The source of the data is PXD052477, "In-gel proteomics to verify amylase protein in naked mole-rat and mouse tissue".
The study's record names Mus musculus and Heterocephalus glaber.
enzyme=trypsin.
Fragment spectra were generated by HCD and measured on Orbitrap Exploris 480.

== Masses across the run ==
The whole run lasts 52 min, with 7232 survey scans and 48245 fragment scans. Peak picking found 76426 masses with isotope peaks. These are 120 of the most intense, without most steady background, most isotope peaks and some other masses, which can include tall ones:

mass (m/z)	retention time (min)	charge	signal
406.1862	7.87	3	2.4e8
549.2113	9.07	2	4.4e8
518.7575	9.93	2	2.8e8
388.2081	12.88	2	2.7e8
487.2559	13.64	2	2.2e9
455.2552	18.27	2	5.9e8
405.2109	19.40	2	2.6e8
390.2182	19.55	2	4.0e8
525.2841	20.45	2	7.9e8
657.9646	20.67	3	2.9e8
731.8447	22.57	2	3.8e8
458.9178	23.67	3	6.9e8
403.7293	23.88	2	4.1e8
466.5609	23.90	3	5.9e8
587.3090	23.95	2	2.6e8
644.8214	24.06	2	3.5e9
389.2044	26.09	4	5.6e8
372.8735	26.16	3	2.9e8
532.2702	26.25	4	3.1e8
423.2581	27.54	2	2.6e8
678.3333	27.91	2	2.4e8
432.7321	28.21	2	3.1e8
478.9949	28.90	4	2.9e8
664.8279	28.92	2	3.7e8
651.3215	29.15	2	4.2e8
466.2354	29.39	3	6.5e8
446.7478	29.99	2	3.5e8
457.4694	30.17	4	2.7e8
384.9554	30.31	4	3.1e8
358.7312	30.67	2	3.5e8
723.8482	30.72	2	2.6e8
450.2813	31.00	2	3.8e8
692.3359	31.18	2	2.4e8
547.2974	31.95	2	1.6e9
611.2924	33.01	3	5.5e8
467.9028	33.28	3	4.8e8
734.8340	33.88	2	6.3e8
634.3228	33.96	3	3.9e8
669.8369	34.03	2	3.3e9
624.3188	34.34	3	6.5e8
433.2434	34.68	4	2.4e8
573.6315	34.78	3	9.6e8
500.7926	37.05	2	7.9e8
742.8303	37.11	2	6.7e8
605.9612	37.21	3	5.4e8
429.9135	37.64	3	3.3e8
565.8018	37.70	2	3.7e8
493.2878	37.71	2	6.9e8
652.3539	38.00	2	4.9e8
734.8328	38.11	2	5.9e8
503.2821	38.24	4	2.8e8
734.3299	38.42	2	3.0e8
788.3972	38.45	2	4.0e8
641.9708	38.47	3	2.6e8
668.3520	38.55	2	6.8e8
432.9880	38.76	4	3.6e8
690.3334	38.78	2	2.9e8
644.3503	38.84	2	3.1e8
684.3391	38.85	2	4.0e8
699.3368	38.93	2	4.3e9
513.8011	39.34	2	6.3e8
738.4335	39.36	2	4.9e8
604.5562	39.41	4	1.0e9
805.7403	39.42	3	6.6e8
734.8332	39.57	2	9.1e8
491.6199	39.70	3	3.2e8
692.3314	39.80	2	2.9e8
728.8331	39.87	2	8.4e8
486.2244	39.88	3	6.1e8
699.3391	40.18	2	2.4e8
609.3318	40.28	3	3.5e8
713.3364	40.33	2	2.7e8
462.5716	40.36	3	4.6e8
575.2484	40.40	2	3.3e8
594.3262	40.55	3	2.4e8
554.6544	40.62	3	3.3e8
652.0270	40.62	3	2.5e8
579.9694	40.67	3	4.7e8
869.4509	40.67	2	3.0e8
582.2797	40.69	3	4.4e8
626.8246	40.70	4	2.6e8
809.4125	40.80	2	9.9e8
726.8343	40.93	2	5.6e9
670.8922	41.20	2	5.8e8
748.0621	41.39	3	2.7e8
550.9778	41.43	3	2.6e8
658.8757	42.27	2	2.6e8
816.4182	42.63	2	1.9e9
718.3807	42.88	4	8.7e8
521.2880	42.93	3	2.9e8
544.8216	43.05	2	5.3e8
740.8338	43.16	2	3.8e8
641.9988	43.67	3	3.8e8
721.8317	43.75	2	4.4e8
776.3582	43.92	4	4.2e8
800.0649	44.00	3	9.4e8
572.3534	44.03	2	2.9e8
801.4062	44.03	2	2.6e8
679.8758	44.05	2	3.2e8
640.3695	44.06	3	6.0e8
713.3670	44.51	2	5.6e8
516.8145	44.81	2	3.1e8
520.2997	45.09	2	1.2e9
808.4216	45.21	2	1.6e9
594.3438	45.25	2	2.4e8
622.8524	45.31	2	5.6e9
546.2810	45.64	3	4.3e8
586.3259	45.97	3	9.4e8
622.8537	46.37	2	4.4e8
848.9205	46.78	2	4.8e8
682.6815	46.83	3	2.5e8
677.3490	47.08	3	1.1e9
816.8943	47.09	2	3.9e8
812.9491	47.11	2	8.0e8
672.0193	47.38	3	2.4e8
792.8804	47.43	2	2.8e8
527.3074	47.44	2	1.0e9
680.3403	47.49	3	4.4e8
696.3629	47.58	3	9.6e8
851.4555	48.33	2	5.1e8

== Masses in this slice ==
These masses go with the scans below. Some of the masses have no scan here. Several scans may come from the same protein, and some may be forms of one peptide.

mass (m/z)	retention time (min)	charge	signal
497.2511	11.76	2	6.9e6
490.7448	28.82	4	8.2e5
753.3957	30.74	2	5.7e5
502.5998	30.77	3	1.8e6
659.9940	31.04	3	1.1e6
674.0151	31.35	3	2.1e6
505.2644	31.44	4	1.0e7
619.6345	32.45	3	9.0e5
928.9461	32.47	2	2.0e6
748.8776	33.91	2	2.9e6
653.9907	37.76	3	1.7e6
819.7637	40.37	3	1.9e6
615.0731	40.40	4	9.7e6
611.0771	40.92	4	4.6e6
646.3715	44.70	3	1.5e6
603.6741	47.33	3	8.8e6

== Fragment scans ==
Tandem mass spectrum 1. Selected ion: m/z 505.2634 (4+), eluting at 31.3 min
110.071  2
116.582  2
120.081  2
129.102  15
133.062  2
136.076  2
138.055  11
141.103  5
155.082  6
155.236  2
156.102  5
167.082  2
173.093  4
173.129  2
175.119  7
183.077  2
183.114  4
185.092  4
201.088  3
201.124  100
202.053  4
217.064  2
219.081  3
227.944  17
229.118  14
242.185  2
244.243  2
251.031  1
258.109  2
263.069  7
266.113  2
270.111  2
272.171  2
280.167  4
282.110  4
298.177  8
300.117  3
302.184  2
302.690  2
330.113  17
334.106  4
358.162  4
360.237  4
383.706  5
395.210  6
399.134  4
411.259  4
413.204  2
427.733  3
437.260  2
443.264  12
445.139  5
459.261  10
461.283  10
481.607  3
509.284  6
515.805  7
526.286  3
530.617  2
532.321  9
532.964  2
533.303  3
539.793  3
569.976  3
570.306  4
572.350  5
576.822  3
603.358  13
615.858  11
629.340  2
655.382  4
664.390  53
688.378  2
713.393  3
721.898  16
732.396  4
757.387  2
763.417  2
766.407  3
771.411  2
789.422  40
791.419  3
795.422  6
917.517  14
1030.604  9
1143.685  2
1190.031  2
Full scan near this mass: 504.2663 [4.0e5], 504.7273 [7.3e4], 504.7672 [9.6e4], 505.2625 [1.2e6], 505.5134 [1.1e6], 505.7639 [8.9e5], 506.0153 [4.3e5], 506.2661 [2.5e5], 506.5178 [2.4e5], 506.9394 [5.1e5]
Peak identities: 155.082 -> int AT-H2O; 167.082 -> int PS-H2O; 173.093 -> int AT; 175.119 -> y1; 183.077 -> int EA-H2O; 185.092 -> int PS; 201.088 -> int EA; 201.124 -> a2; 219.081 -> int AM(+15.99); 229.118 -> b2; 242.185 -> int LK; 258.109 -> int GEA; 263.069 -> int M(+15.99)D; 280.167 -> int PSI-H2O; 298.177 -> int PSI; 302.184 -> y6^2+; 334.106 -> int AM(+15.99)D; 358.162 -> b3; 360.237 -> y3; 395.210 -> y8^2+; 411.259 -> int PSIL; 413.204 -> int DPSI; 443.264 -> y13^3+; 459.261 -> y9^2+; 461.283 -> y4; 481.607 -> y14^3+; 515.805 -> y10^2+; 530.617 -> y15^3+; 532.321 -> y5; 572.350 -> y11^2+; 603.358 -> y6; 615.858 -> y12^2+; 655.382 -> y13-H2O^2+; 664.390 -> y13^2+; 713.393 -> y14-NH3^2+; 721.898 -> y14^2+; 732.396 -> y7; 763.417 -> y15-CH4SO^2+; 771.411 -> y8-H2O; 789.422 -> y8; 795.422 -> y15^2+; 917.517 -> y9; 1030.604 -> y10; 1143.685 -> y11
Peptide candidates: {"DIEAM(+15.99)DPSILKGEAATGKR": "99%"}

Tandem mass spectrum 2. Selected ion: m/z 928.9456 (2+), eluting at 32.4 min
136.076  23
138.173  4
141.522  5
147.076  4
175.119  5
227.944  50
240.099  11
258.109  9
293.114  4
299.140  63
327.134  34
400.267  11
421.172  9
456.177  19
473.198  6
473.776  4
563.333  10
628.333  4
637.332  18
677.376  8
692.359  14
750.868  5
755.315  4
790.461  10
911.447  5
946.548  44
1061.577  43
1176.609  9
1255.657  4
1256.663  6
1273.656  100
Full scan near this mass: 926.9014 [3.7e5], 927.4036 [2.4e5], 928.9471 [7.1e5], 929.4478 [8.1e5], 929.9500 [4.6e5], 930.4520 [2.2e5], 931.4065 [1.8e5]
Peak identities: 136.076 -> imm Y; 175.119 -> y1; 240.099 -> int EQ-H2O; 258.109 -> int EQ; 293.114 -> int YE; 299.140 -> a2; 327.134 -> b2; 400.267 -> y3; 421.172 -> int YEQ; 456.177 -> b3; 473.776 -> y8^2+; 563.333 -> y4; 628.333 -> y11-H2O^2+; 637.332 -> y11^2+; 677.376 -> y5; 692.359 -> y12-H2O^2+; 790.461 -> y6; 946.548 -> y8; 1061.577 -> y9; 1176.609 -> y10; 1255.657 -> y11-H2O; 1256.663 -> y11-H2O isotope; 1273.656 -> y11
Peptide candidates: {"YYEQPDN(+0.98)GVLNYPKR": "99%"}

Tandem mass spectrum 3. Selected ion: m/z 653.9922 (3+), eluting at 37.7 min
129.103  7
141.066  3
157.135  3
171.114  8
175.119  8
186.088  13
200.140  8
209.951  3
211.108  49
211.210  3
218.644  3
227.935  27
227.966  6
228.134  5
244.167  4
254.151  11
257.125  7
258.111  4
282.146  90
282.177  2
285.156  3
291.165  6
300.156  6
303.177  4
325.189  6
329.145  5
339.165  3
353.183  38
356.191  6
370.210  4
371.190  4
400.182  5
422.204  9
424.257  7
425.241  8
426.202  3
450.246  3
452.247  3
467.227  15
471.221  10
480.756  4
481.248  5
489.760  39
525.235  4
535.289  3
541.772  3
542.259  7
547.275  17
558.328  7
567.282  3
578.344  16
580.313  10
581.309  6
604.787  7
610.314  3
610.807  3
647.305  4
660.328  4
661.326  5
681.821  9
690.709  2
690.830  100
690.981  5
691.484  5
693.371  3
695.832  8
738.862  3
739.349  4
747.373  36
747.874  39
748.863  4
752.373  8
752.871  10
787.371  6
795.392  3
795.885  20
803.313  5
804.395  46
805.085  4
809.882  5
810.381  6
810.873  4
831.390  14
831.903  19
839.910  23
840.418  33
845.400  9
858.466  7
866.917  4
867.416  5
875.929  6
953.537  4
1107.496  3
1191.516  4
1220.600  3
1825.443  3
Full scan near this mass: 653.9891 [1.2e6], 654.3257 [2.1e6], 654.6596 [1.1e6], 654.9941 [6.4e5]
Peak identities: 175.119 -> y1; 186.088 -> int AN; 200.140 -> int NI-CO; 211.108 -> b2; 228.134 -> int NI; 254.151 -> a3; 257.125 -> int AAN; 282.146 -> b3; 303.177 -> y3; 325.189 -> a4; 353.183 -> b4; 370.210 -> int AANI; 425.241 -> y7^2+; 450.246 -> y4; 467.227 -> b5; 480.756 -> y8-H2O^2+; 481.248 -> y8-NH3^2+; 489.760 -> y8^2+; 547.275 -> y9^2+; 578.344 -> y5; 580.313 -> b6; 604.787 -> y10^2+; 681.821 -> y12-H2O^2+; 690.830 -> y12^2+; 693.371 -> y6; 738.862 -> y13-NH3^2+; 747.373 -> y13^2+; 747.874 -> y13^2+ isotope; 795.392 -> y14-H2O^2+; 795.885 -> y14-NH3^2+; 804.395 -> y14^2+; 839.910 -> y15^2+; 840.418 -> y15^2+ isotope; 866.917 -> y16-NH3^2+; 867.416 -> b9
Peptide candidates: {"IN(-17.03)AANIATDDERDKFAGR": "50%", "INAAN(-17.03)IATDDERDKFAGR": "10%"}
Same sequence; the site is what is uncertain.

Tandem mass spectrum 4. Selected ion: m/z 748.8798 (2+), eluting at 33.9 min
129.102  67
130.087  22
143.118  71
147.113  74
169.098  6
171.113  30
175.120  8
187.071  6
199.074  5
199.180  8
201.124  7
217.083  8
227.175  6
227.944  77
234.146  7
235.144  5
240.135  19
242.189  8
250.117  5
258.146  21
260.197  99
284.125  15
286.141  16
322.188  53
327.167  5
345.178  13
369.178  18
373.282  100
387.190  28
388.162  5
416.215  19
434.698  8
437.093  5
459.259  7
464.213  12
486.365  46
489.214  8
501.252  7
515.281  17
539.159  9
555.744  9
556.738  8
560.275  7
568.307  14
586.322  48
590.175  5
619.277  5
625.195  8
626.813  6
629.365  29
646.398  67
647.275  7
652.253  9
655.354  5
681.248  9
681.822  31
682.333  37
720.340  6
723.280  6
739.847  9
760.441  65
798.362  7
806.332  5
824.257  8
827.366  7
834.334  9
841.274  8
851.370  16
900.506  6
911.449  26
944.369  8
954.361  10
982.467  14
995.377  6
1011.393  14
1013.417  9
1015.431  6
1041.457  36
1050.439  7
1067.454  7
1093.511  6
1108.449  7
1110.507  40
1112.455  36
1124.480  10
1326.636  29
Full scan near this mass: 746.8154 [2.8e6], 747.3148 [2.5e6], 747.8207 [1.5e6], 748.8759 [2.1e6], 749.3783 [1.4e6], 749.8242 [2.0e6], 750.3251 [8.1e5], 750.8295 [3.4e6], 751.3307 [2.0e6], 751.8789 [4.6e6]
Peak identities: 129.102 -> y1-H2O; 130.087 -> y1-NH3; 143.118 -> a2; 147.113 -> y1; 171.113 -> b2; 199.074 -> int SE-H2O; 199.180 -> int LL-CO; 217.083 -> int SE; 227.175 -> int LL; 240.135 -> b3-H2O; 242.189 -> y2-H2O; 258.146 -> b3; 260.197 -> y2; 327.167 -> int SEK-H2O; 345.178 -> int SEK; 369.178 -> b4-H2O; 373.282 -> y3; 387.190 -> b4; 416.215 -> int SEKA; 486.365 -> y4; 501.252 -> int NC(+57.02)LL; 515.281 -> b5; 539.159 -> int C(+47.98)NC(+57.02)L; 568.307 -> b6-H2O; 586.322 -> b6; 619.277 -> b11^2+; 629.365 -> y5-NH3; 646.398 -> y5; 760.441 -> y6; 834.334 -> b8-NH3; 851.370 -> b8; 911.449 -> y7; 982.467 -> y8; 1011.393 -> b9; 1124.480 -> b10; 1326.636 -> y11
Peptide candidates: {"AVSEKAC(+47.98)NC(+57.02)LLLK": "90%"}

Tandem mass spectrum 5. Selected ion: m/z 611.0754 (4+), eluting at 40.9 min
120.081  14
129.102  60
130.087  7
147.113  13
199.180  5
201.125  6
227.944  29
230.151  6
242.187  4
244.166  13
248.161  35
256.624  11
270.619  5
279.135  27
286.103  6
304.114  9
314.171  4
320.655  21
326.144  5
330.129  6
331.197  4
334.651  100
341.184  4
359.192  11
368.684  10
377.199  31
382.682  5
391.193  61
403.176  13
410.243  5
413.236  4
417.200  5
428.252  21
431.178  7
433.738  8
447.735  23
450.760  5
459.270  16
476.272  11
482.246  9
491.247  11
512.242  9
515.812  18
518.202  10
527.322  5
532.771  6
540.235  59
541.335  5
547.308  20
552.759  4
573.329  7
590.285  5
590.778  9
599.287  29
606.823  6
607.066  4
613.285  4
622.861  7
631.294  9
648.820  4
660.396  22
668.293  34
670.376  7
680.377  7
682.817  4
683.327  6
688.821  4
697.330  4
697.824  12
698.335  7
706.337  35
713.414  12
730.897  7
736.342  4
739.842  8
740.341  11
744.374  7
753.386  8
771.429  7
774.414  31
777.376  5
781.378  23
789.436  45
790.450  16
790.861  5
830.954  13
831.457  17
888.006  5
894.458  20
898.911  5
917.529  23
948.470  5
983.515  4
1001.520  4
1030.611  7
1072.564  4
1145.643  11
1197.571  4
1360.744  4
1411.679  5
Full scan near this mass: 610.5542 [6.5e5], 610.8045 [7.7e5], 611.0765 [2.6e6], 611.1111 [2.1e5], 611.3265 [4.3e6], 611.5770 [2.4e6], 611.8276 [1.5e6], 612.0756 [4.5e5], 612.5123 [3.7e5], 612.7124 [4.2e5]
Peak identities: 129.102 -> y1-H2O; 130.087 -> y1-NH3; 147.113 -> y1; 201.125 -> int LS; 230.151 -> y2-H2O; 242.187 -> int IK; 248.161 -> y2; 270.619 -> b4^2+; 286.103 -> int STD-H2O; 304.114 -> int STD; 314.171 -> int ELA; 330.129 -> int DVD; 334.651 -> b5^2+; 359.192 -> y3-H2O; 377.199 -> y3; 382.682 -> b6-NH3^2+; 391.193 -> b6^2+; 403.176 -> b3; 417.200 -> int LSTD; 431.178 -> int TDVD; 447.735 -> b7^2+; 450.760 -> y8-NH3^2+; 459.270 -> y8^2+; 476.272 -> y4; 482.246 -> b8-H2O^2+; 491.247 -> b8^2+; 512.242 -> a4; 515.812 -> y9^2+; 532.771 -> b9-H2O^2+; 540.235 -> b4; 547.308 -> y5; 573.329 -> y10^2+; 590.285 -> b10-H2O^2+; 590.778 -> b10-NH3^2+; 599.287 -> b10^2+; 606.823 -> prec-NH3^4+; 622.861 -> y11^2+; 648.820 -> b11^2+; 660.396 -> y6; 668.293 -> b5; 680.377 -> y12^2+; 697.330 -> b12-H2O^2+; 697.824 -> b12-NH3^2+; 706.337 -> b12^2+; 730.897 -> y13^2+; 753.386 -> a6; 771.429 -> y7-H2O; 774.414 -> y14^2+; 781.378 -> b6; 789.436 -> y7; 830.954 -> y15^2+; 831.457 -> y15^2+ isotope; 894.458 -> b7; 917.529 -> y8; 983.515 -> b17^2+; 1030.611 -> y9; 1145.643 -> y10; 1197.571 -> b10; 1411.679 -> b12
Peptide candidates: {"MRDHQLLSTDVDIKELAVETK": "99%"}

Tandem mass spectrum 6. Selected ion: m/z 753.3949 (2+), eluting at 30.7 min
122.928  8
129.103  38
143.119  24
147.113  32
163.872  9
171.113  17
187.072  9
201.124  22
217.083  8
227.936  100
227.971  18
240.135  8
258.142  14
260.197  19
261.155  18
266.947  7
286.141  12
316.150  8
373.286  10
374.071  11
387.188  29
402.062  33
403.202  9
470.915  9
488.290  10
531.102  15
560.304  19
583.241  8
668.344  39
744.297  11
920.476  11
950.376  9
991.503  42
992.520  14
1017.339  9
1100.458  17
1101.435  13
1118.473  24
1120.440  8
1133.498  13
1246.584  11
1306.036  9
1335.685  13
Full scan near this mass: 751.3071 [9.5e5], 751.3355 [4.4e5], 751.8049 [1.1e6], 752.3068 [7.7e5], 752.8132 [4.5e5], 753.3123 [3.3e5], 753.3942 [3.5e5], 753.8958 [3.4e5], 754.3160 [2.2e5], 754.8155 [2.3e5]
Compared with scan 4, this peptide measures about 9.03 Da heavier. Shared peaks include that scan's b2, b3, b4, y1, y2 and y3. Moved by the same mass: that scan's b10 to 1133.498, y7 to 920.476, y8 to 991.503, y11 to 1335.685.
Peak identities: 129.103 -> y1-H2O; 143.119 -> a2; 147.113 -> y1; 171.113 -> b2; 240.135 -> b3-H2O; 258.142 -> b3; 260.197 -> y2; 316.150 -> int VSE; 373.286 -> y3; 387.188 -> b4; 560.304 -> y9^2+; 668.344 -> y11^2+; 920.476 -> y7; 991.503 -> y8; 1133.498 -> b10; 1246.584 -> b11; 1335.685 -> y11
Peptide candidates: {"AVSEKAC(+57.02)NC(+57.02)LLLK": "99%"}

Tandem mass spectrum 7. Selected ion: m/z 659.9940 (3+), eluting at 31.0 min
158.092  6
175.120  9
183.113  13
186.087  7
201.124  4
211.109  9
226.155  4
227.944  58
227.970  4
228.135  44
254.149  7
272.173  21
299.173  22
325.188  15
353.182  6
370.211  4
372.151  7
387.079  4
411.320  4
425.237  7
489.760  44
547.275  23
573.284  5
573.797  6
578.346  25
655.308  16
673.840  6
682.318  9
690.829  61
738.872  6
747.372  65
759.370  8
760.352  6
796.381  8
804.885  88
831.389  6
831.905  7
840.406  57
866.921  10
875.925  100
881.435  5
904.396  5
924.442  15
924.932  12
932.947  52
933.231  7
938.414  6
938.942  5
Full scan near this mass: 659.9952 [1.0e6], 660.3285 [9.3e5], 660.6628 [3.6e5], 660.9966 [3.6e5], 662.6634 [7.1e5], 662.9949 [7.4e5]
Peak identities: 158.092 -> y1-NH3; 175.120 -> y1; 186.087 -> int NA; 211.109 -> b2-NH3; 228.135 -> b2; 299.173 -> b3; 353.182 -> b4-NH3; 370.211 -> b4; 372.151 -> int NAAN(+0.98); 425.237 -> y7^2+; 489.760 -> y8^2+; 547.275 -> y9^2+; 578.346 -> y5; 655.308 -> y11^2+; 682.318 -> y12-NH3^2+; 690.829 -> y12^2+; 738.872 -> y13-NH3^2+; 747.372 -> y13^2+; 796.381 -> y14-NH3^2+; 804.885 -> y14^2+; 831.389 -> y15-H2O^2+; 831.905 -> y15-NH3^2+; 840.406 -> y15^2+; 866.921 -> y16-H2O^2+; 875.925 -> y16^2+; 924.442 -> y17-NH3^2+; 932.947 -> y17^2+
Peptide candidates: {"INAAN(+0.98)IATDDERDKFAGR": "99%"}

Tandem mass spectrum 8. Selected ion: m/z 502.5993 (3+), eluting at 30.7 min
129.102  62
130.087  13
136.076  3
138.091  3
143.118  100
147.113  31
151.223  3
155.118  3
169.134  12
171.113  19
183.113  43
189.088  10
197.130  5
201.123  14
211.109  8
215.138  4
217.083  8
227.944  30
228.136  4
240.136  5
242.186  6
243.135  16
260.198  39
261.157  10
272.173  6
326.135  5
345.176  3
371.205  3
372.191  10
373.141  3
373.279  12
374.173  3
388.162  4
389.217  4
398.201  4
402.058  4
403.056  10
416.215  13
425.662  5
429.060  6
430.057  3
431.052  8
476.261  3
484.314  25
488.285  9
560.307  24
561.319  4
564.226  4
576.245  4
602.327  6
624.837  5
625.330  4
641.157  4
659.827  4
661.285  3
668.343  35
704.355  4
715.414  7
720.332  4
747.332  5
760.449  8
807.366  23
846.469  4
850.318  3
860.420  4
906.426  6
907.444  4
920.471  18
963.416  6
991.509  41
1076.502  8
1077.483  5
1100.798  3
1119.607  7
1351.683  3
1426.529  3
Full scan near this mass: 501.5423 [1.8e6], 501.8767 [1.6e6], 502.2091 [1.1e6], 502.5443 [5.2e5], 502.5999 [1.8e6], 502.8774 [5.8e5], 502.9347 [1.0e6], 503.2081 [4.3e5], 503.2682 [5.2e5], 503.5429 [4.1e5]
The same neutral mass as scan 6, in a different charge state and at about the same time. Recurring here: scan 6's b2, y1, y2, y3, y7, y8, y9^2+ and y11^2+.
Peak identities: 129.102 -> y1-H2O; 130.087 -> y1-NH3; 143.118 -> a2; 147.113 -> y1; 171.113 -> b2; 189.088 -> int SE-CO; 217.083 -> int SE; 240.136 -> b3-H2O; 242.186 -> y2-H2O; 260.198 -> y2; 345.176 -> int SEK; 373.279 -> y3; 416.215 -> int SEKA; 560.307 -> y9^2+; 659.827 -> y11-NH3^2+; 668.343 -> y11^2+; 920.471 -> y7; 991.509 -> y8; 1119.607 -> y9
Peptide candidates: {"AVSEKAC(+57.02)NC(+57.02)LLLK": "99%"}

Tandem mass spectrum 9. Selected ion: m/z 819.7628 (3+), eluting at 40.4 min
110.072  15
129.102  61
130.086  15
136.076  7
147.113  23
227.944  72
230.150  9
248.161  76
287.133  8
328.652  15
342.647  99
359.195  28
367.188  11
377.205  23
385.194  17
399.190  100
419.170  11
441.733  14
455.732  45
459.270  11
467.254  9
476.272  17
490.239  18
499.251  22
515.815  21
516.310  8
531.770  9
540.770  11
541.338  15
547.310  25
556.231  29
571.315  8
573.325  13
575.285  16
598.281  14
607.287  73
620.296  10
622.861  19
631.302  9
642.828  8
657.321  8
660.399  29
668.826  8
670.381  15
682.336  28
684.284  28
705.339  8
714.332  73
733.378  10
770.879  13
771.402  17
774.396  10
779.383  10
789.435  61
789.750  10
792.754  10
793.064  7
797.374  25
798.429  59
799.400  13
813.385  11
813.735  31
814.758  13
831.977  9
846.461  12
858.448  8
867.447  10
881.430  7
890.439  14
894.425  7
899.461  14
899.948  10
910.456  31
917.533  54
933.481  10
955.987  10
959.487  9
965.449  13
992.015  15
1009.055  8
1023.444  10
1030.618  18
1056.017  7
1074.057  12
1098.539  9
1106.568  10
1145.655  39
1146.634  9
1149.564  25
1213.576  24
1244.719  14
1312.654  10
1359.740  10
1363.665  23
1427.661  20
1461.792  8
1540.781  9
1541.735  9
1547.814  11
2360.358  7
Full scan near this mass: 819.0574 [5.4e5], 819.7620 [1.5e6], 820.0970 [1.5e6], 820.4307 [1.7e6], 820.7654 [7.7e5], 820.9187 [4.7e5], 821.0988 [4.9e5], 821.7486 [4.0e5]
Against scan 5, the neutral mass is about 15.99 Da heavier. Recurring here: that scan's y7, y8, y8^2+, y9, y9^2+, y10, y10^2+ and y11^2+. Moved by the same mass, divided by the ion's charge: that scan's b3 to 419.170, b4 to 556.231, b5 to 684.284, b5^2+ to 342.647, b6 to 797.374.
Peak identities: 110.072 -> imm H; 129.102 -> y1-H2O; 130.086 -> y1-NH3; 147.113 -> y1; 230.150 -> y2-H2O; 248.161 -> y2; 342.647 -> b5^2+; 359.195 -> y3-H2O; 377.205 -> y3; 399.190 -> b6^2+; 419.170 -> b3; 455.732 -> b7^2+; 459.270 -> y8^2+; 476.272 -> y4; 490.239 -> b8-H2O^2+; 499.251 -> b8^2+; 515.815 -> y9^2+; 540.770 -> b9-H2O^2+; 547.310 -> y5; 556.231 -> b4; 573.325 -> y10^2+; 598.281 -> b10-H2O^2+; 607.287 -> b10^2+; 620.296 -> b5-CH4SO; 622.861 -> y11^2+; 660.399 -> y6; 684.284 -> b5; 714.332 -> b12^2+; 733.378 -> b6-CH4SO; 770.879 -> b13^2+; 789.435 -> y7; 797.374 -> b6; 798.429 -> prec-CH4SO^3+; 846.461 -> b7-CH4SO; 890.439 -> b15-H2O^2+; 910.456 -> b7; 917.533 -> y8; 955.987 -> b16^2+; 1030.618 -> y9; 1098.539 -> b9; 1145.655 -> y10; 1149.564 -> b10-CH4SO; 1213.576 -> b10; 1244.719 -> y11; 1359.740 -> y12; 1363.665 -> b12-CH4SO; 1427.661 -> b12; 1547.814 -> y14
Peptide candidates: {"M(+15.99)RDHQLLSTDVDIKELAVETK": "99%"}

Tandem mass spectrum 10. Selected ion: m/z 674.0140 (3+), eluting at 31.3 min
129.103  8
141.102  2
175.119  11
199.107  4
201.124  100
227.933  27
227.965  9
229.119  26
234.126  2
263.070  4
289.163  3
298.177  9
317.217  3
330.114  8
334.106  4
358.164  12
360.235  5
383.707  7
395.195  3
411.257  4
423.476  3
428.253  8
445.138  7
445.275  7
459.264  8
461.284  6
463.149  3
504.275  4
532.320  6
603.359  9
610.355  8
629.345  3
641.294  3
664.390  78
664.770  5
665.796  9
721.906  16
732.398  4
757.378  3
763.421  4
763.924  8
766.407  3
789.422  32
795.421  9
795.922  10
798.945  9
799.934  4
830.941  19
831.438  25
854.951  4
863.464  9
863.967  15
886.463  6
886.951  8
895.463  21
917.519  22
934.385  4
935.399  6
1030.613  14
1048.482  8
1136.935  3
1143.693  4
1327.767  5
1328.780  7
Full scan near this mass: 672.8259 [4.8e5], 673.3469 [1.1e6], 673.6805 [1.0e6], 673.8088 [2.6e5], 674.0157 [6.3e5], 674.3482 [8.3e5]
Peak identities: 175.119 -> y1; 201.124 -> a2; 229.119 -> b2; 263.070 -> int M(+15.99)D; 298.177 -> int PSI; 334.106 -> int AM(+15.99)D; 358.164 -> b3; 360.235 -> y3; 428.253 -> int LKGE; 459.264 -> y9^2+; 461.284 -> y4; 463.149 -> int EAM(+15.99)D; 532.320 -> y5; 603.359 -> y6; 664.390 -> y13^2+; 721.906 -> y14^2+; 732.398 -> y7; 763.421 -> y15-CH4SO^2+; 763.924 -> y15-CH4SO^2+ isotope; 789.422 -> y8; 795.421 -> y15^2+; 795.922 -> y15^2+ isotope; 798.945 -> y16-CH4SO^2+; 830.941 -> y16^2+; 831.438 -> y16^2+ isotope; 863.464 -> y17-CH4SO^2+; 863.967 -> y17-CH4SO^2+ isotope; 886.463 -> y17-H2O^2+; 886.951 -> y17-NH3^2+; 895.463 -> y17^2+; 917.519 -> y9; 1030.613 -> y10; 1143.693 -> y11; 1327.767 -> y13; 1328.780 -> y13 isotope
Peptide candidates: {"DIEAM(+15.99)DPSILKGEAATGKR with an M+2 precursor": "99%"}

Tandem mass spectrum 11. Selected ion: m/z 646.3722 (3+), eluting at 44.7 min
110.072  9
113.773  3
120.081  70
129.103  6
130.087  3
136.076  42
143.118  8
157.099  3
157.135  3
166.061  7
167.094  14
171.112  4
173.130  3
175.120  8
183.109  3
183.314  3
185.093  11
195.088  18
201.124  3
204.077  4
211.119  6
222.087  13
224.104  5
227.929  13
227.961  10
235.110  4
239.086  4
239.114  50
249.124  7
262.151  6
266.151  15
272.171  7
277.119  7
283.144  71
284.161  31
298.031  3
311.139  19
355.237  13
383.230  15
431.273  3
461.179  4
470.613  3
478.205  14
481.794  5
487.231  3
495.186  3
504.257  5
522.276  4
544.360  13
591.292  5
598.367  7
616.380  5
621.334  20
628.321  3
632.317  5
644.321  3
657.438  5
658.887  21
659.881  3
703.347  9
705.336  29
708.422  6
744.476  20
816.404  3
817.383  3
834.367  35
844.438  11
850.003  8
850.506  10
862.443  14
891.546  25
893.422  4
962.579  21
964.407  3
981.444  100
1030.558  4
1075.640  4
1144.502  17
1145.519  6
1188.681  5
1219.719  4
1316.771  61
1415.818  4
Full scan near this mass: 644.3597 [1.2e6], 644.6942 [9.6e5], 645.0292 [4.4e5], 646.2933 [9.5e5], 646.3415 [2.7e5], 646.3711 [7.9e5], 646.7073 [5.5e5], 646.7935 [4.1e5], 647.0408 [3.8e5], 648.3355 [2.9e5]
Peak identities: 110.072 -> imm H; 120.081 -> imm F; 129.103 -> y1-H2O; 130.087 -> y1-NH3; 211.119 -> a2; 239.114 -> b2; 266.151 -> int PSV-H2O; 284.161 -> int PSV; 355.237 -> int LLQ; 383.230 -> int PSVV; 431.273 -> y3; 481.794 -> y8^2+; 504.257 -> b5-H2O; 522.276 -> b5; 544.360 -> y4; 621.334 -> b6; 657.438 -> y5; 658.887 -> y12^2+; 708.422 -> y13^2+; 744.476 -> y6; 844.438 -> b9-H2O; 850.003 -> y16^2+; 850.506 -> y16^2+ isotope; 862.443 -> b9; 891.546 -> y7; 962.579 -> y8; 1219.719 -> y11; 1316.771 -> y12; 1415.818 -> y13
Peptide candidates: {"THPSVVPGSIAFSLLQRK": "99%"}

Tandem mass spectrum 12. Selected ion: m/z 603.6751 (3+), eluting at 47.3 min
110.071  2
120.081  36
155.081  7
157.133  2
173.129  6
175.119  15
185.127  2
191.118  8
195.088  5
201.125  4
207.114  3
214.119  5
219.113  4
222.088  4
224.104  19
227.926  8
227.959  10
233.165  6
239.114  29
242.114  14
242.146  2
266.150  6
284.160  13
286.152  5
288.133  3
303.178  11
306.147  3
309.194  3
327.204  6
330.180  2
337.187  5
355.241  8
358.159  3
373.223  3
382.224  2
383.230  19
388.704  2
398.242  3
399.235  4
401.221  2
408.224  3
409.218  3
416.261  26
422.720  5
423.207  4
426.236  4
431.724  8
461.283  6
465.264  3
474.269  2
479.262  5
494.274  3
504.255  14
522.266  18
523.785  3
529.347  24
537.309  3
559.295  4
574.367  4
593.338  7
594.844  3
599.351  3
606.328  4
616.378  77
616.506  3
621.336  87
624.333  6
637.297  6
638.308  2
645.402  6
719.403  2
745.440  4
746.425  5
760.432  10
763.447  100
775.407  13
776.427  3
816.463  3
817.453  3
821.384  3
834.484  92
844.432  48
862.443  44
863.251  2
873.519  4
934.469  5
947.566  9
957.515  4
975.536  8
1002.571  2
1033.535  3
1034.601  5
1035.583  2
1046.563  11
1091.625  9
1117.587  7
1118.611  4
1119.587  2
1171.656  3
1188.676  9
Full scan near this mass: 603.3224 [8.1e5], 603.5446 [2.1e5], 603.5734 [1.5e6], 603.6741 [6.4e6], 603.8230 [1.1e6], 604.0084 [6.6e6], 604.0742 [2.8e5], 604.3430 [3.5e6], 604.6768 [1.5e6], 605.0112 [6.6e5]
Against scan 11, the neutral mass is about 128.09 Da lighter. Shared peaks include that scan's b2, b5, b6 and b9. Moved by the same mass: that scan's y3 to 303.178 (y2 here), y4 to 416.261 (y3 here), y5 to 529.347 (y4 here), y6 to 616.378 (y5 here), y7 to 763.447 (y6 here).
Peak identities: 110.071 -> imm H; 120.081 -> imm F; 155.081 -> int PG; 157.133 -> int IA-CO; 173.129 -> int SI-CO; 175.119 -> y1; 185.127 -> int IA; 191.118 -> int AF-CO; 201.125 -> int SI; 219.113 -> int AF; 224.104 -> int PGS-H2O; 239.114 -> b2; 242.114 -> int PGS; 266.150 -> int PSV-H2O; 284.160 -> int PSV; 286.152 -> y2-NH3; 288.133 -> int AFS-H2O; 303.178 -> y2; 306.147 -> int AFS; 373.223 -> y6-H2O^2+; 382.224 -> y6^2+; 383.230 -> int PSVV; 399.235 -> y3-NH3; 416.261 -> y3; 422.720 -> b9-H2O^2+; 426.236 -> int PGSIA; 431.724 -> b9^2+; 479.262 -> b10-H2O^2+; 494.274 -> a5; 504.255 -> b5-H2O; 522.266 -> b5; 523.785 -> b11^2+; 529.347 -> y4; 537.309 -> y10-H2O^2+; 593.338 -> a6; 594.844 -> y11^2+; 599.351 -> y5-NH3; 616.378 -> y5; 621.336 -> b6; 745.440 -> y6-H2O; 746.425 -> y6-NH3; 763.447 -> y6; 775.407 -> b8; 817.453 -> y7-NH3; 834.484 -> y7; 844.432 -> b9-H2O; 862.443 -> b9; 947.566 -> y8; 957.515 -> b10-H2O; 975.536 -> b10; 1034.601 -> y9; 1046.563 -> b11; 1091.625 -> y10; 1171.656 -> y11-NH3; 1188.676 -> y11
Peptide candidates: {"THPSVVPGSIAFSLLQR": "99%"}
Further peaks fit a co-eluting peptide: VAEEHAPSIVFIDEIDAIGTKR (4+, m/z 603.32): 461.283 -> y4; 574.367 -> y5; 637.297 -> b6; 645.402 -> y6; 760.432 -> y7; 821.384 -> b8; 873.519 -> y8; 934.469 -> b9; 1033.535 -> b10; 1117.587 -> y10

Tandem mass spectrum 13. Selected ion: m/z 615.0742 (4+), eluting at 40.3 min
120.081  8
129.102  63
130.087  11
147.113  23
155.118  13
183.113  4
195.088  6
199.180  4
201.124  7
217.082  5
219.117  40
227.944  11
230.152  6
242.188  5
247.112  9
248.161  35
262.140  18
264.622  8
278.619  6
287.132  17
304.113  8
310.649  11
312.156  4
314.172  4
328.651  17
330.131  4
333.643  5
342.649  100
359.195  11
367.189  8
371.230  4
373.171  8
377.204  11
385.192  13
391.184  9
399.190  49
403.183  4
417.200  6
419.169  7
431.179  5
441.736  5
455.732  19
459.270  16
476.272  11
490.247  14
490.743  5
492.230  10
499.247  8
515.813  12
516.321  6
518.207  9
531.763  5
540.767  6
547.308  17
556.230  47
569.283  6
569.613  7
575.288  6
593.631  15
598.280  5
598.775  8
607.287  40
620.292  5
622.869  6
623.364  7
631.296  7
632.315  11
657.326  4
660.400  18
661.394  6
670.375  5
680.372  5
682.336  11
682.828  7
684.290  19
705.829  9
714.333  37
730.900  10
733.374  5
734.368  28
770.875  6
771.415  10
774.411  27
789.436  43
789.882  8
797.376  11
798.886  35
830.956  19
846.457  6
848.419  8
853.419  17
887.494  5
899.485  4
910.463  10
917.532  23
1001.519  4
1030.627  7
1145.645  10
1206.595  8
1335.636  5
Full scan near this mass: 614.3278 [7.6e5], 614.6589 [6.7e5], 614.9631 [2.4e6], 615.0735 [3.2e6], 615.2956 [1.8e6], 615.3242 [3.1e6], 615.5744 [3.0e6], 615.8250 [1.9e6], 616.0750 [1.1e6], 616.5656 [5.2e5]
Same neutral mass as scan 9, at another charge and at about the same time. Recurring here: that scan's y5, y6, y7, y8, y8^2+, y9, y9^2+ and y10.
Peak identities: 129.102 -> y1-H2O; 130.087 -> y1-NH3; 147.113 -> y1; 183.113 -> int LS-H2O; 201.124 -> int LS; 217.082 -> int TD; 230.152 -> y2-H2O; 242.188 -> int IK; 248.161 -> y2; 278.619 -> b4^2+; 304.113 -> int STD; 314.172 -> int ELA; 330.131 -> int DVD; 333.643 -> b5-H2O^2+; 342.649 -> b5^2+; 359.195 -> y3-H2O; 371.230 -> int IKE; 377.204 -> y3; 399.190 -> b6^2+; 403.183 -> int STDV; 417.200 -> int LSTD; 419.169 -> b3; 431.179 -> int TDVD; 455.732 -> b7^2+; 459.270 -> y8^2+; 476.272 -> y4; 490.247 -> b8-H2O^2+; 492.230 -> b4-CH4SO; 499.247 -> b8^2+; 515.813 -> y9^2+; 540.767 -> b9-H2O^2+; 547.308 -> y5; 556.230 -> b4; 598.280 -> b10-H2O^2+; 598.775 -> b10-NH3^2+; 607.287 -> b10^2+; 620.292 -> b5-CH4SO; 660.400 -> y6; 680.372 -> y12^2+; 684.290 -> b5; 705.829 -> b12-NH3^2+; 714.333 -> b12^2+; 730.900 -> y13^2+; 733.374 -> b6-CH4SO; 770.875 -> b13^2+; 774.411 -> y14^2+; 789.436 -> y7; 797.376 -> b6; 830.956 -> y15^2+; 846.457 -> b7-CH4SO; 887.494 -> y16^2+; 910.463 -> b7; 917.532 -> y8; 1030.627 -> y9; 1145.645 -> y10
Peptide candidates: {"M(+15.99)RDHQLLSTDVDIKELAVETK": "99%"}

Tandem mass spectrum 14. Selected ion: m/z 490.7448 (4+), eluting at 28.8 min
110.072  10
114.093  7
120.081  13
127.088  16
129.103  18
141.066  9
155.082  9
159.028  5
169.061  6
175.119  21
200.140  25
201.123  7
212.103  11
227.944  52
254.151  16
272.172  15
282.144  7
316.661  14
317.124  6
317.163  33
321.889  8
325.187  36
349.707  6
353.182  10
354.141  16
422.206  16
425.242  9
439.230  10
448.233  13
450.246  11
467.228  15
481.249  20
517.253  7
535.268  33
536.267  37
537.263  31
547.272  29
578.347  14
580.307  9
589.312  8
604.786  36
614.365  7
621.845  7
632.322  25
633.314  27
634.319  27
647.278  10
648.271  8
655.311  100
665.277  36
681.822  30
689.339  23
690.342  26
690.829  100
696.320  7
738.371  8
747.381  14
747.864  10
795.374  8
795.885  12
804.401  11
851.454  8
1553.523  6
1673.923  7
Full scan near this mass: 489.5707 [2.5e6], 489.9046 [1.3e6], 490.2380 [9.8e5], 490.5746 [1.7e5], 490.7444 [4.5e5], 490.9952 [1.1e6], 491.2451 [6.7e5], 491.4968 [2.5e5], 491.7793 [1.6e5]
Against scan 7, this peptide measures about 18.01 Da lighter. The peaks in common include scan 7's y1, y5, y7^2+, y9^2+, y11^2+, y12^2+ and y13^2+.
Peak identities: 120.081 -> imm F; 141.066 -> int N(-17.03)A-CO; 169.061 -> int N(-17.03)A; 175.119 -> y1; 254.151 -> a3; 282.144 -> b3; 325.187 -> a4; 353.182 -> b4; 354.141 -> int N(-17.03)AAN; 425.242 -> y7^2+; 439.230 -> a5; 450.246 -> y4; 467.228 -> b5; 481.249 -> y8-NH3^2+; 547.272 -> y9^2+; 578.347 -> y5; 580.307 -> b6; 604.786 -> y10^2+; 634.319 -> b7-NH3; 655.311 -> y11^2+; 681.822 -> y12-H2O^2+; 690.829 -> y12^2+; 738.371 -> y13-H2O^2+; 747.381 -> y13^2+; 795.374 -> y14-H2O^2+; 795.885 -> y14-NH3^2+; 804.401 -> y14^2+
Peptide candidates: {"IN(-17.03)AANIATDDERDKFAGR": "65%", "INAAN(-17.03)IATDDERDKFAGR": "5%"}
Same sequence; the site is what is uncertain.

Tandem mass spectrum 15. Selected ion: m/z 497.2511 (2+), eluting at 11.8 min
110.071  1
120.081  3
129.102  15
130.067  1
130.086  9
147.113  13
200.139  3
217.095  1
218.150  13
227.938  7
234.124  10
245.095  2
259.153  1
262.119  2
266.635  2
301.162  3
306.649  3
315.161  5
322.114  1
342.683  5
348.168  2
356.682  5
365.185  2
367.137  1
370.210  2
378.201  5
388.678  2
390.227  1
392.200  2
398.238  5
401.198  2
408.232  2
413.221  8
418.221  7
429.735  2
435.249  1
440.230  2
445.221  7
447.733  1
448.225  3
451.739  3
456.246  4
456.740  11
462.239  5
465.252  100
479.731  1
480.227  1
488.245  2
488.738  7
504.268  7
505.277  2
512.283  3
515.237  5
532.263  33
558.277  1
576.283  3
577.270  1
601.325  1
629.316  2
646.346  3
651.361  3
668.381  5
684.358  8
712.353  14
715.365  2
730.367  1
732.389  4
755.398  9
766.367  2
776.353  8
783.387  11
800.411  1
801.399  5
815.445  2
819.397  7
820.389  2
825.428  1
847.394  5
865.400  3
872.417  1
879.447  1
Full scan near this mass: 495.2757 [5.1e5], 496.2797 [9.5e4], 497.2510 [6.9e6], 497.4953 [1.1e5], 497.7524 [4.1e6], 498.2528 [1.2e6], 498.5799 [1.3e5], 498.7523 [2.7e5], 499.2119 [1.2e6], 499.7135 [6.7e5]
Peak identities: 120.081 -> imm F; 129.102 -> y1-H2O; 130.086 -> y1-NH3; 147.113 -> y1; 200.139 -> y2-H2O; 218.150 -> y2; 234.124 -> a2; 245.095 -> b2-NH3; 262.119 -> b2; 266.635 -> b4^2+; 306.649 -> b5-NH3^2+; 315.161 -> b5^2+; 365.185 -> y3; 388.678 -> b6^2+; 390.227 -> a3; 398.238 -> y4-CH4SO; 401.198 -> b3-NH3; 408.232 -> y7-CH4SO^2+; 418.221 -> b3; 440.230 -> y7^2+; 462.239 -> y4; 465.252 -> prec-CH4SO^2+; 488.245 -> prec-H2O^2+; 488.738 -> prec-NH3^2+; 504.268 -> a4; 512.283 -> y5-CH4SO; 515.237 -> b4-NH3; 532.263 -> b4; 576.283 -> y5; 601.325 -> a5; 629.316 -> b5; 668.381 -> y6-CH4SO; 712.353 -> b6-CH4SO; 732.389 -> y6; 776.353 -> b6; 783.387 -> b7-CH4SO; 819.397 -> a7; 847.394 -> b7; 879.447 -> y7
Peptide candidates: {"NFRNPM(+15.99)AK": "99%"}

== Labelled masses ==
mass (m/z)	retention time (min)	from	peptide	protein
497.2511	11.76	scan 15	NFRNPM(+15.99)AK	Eno1
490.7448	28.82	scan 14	IN(-17.03)AANIATDDERDKFAGR (uncertain)	Atp1b2, if the peptide is right
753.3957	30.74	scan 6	AVSEKAC(+57.02)NC(+57.02)LLLK	Eno1
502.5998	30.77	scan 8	AVSEKAC(+57.02)NC(+57.02)LLLK	Eno1
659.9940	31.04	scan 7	INAAN(+0.98)IATDDERDKFAGR	Atp1b2
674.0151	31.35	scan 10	DIEAM(+15.99)DPSILKGEAATGKR with an M+2 precursor	Nsf
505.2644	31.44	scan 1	DIEAM(+15.99)DPSILKGEAATGKR	Nsf
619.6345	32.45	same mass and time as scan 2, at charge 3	YYEQPDN(+0.98)GVLNYPKR	Atp1b2
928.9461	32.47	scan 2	YYEQPDN(+0.98)GVLNYPKR	Atp1b2
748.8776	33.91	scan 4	AVSEKAC(+47.98)NC(+57.02)LLLK	Eno1
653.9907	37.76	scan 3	IN(-17.03)AANIATDDERDKFAGR (only a guess)	Atp1b2, if the peptide is right
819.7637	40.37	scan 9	M(+15.99)RDHQLLSTDVDIKELAVETK	Nsf
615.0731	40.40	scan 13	M(+15.99)RDHQLLSTDVDIKELAVETK	Nsf
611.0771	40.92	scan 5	MRDHQLLSTDVDIKELAVETK	Nsf
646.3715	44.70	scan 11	THPSVVPGSIAFSLLQRK	Nsf
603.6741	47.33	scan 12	THPSVVPGSIAFSLLQR	Nsf

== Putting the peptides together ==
- Scans 1, 5, 9, 10, 11, 12 and 13: 4 peptides of Vesicle-fusing ATPase (Nsf, A0AAX6QAF3, Heterocephalus glaber). These scans cover residues 51-68, 151-169 and 414-434 of its 770 residues.
- Scans 2 and 7: 2 peptides of Sodium/potassium-transporting ATPase subunit beta-2 (Atp1b2, P14231, Mus musculus). These scans cover residues 134-148 and 263-280 of its 290 residues. Scans 3 and 14 may belong here too.
- Scans 4, 6, 8 and 15: 2 peptides of phosphopyruvate hydratase (Eno1, G5C546, Heterocephalus glaber). These scans cover residues 331-343 and 427-434 of its 434 residues.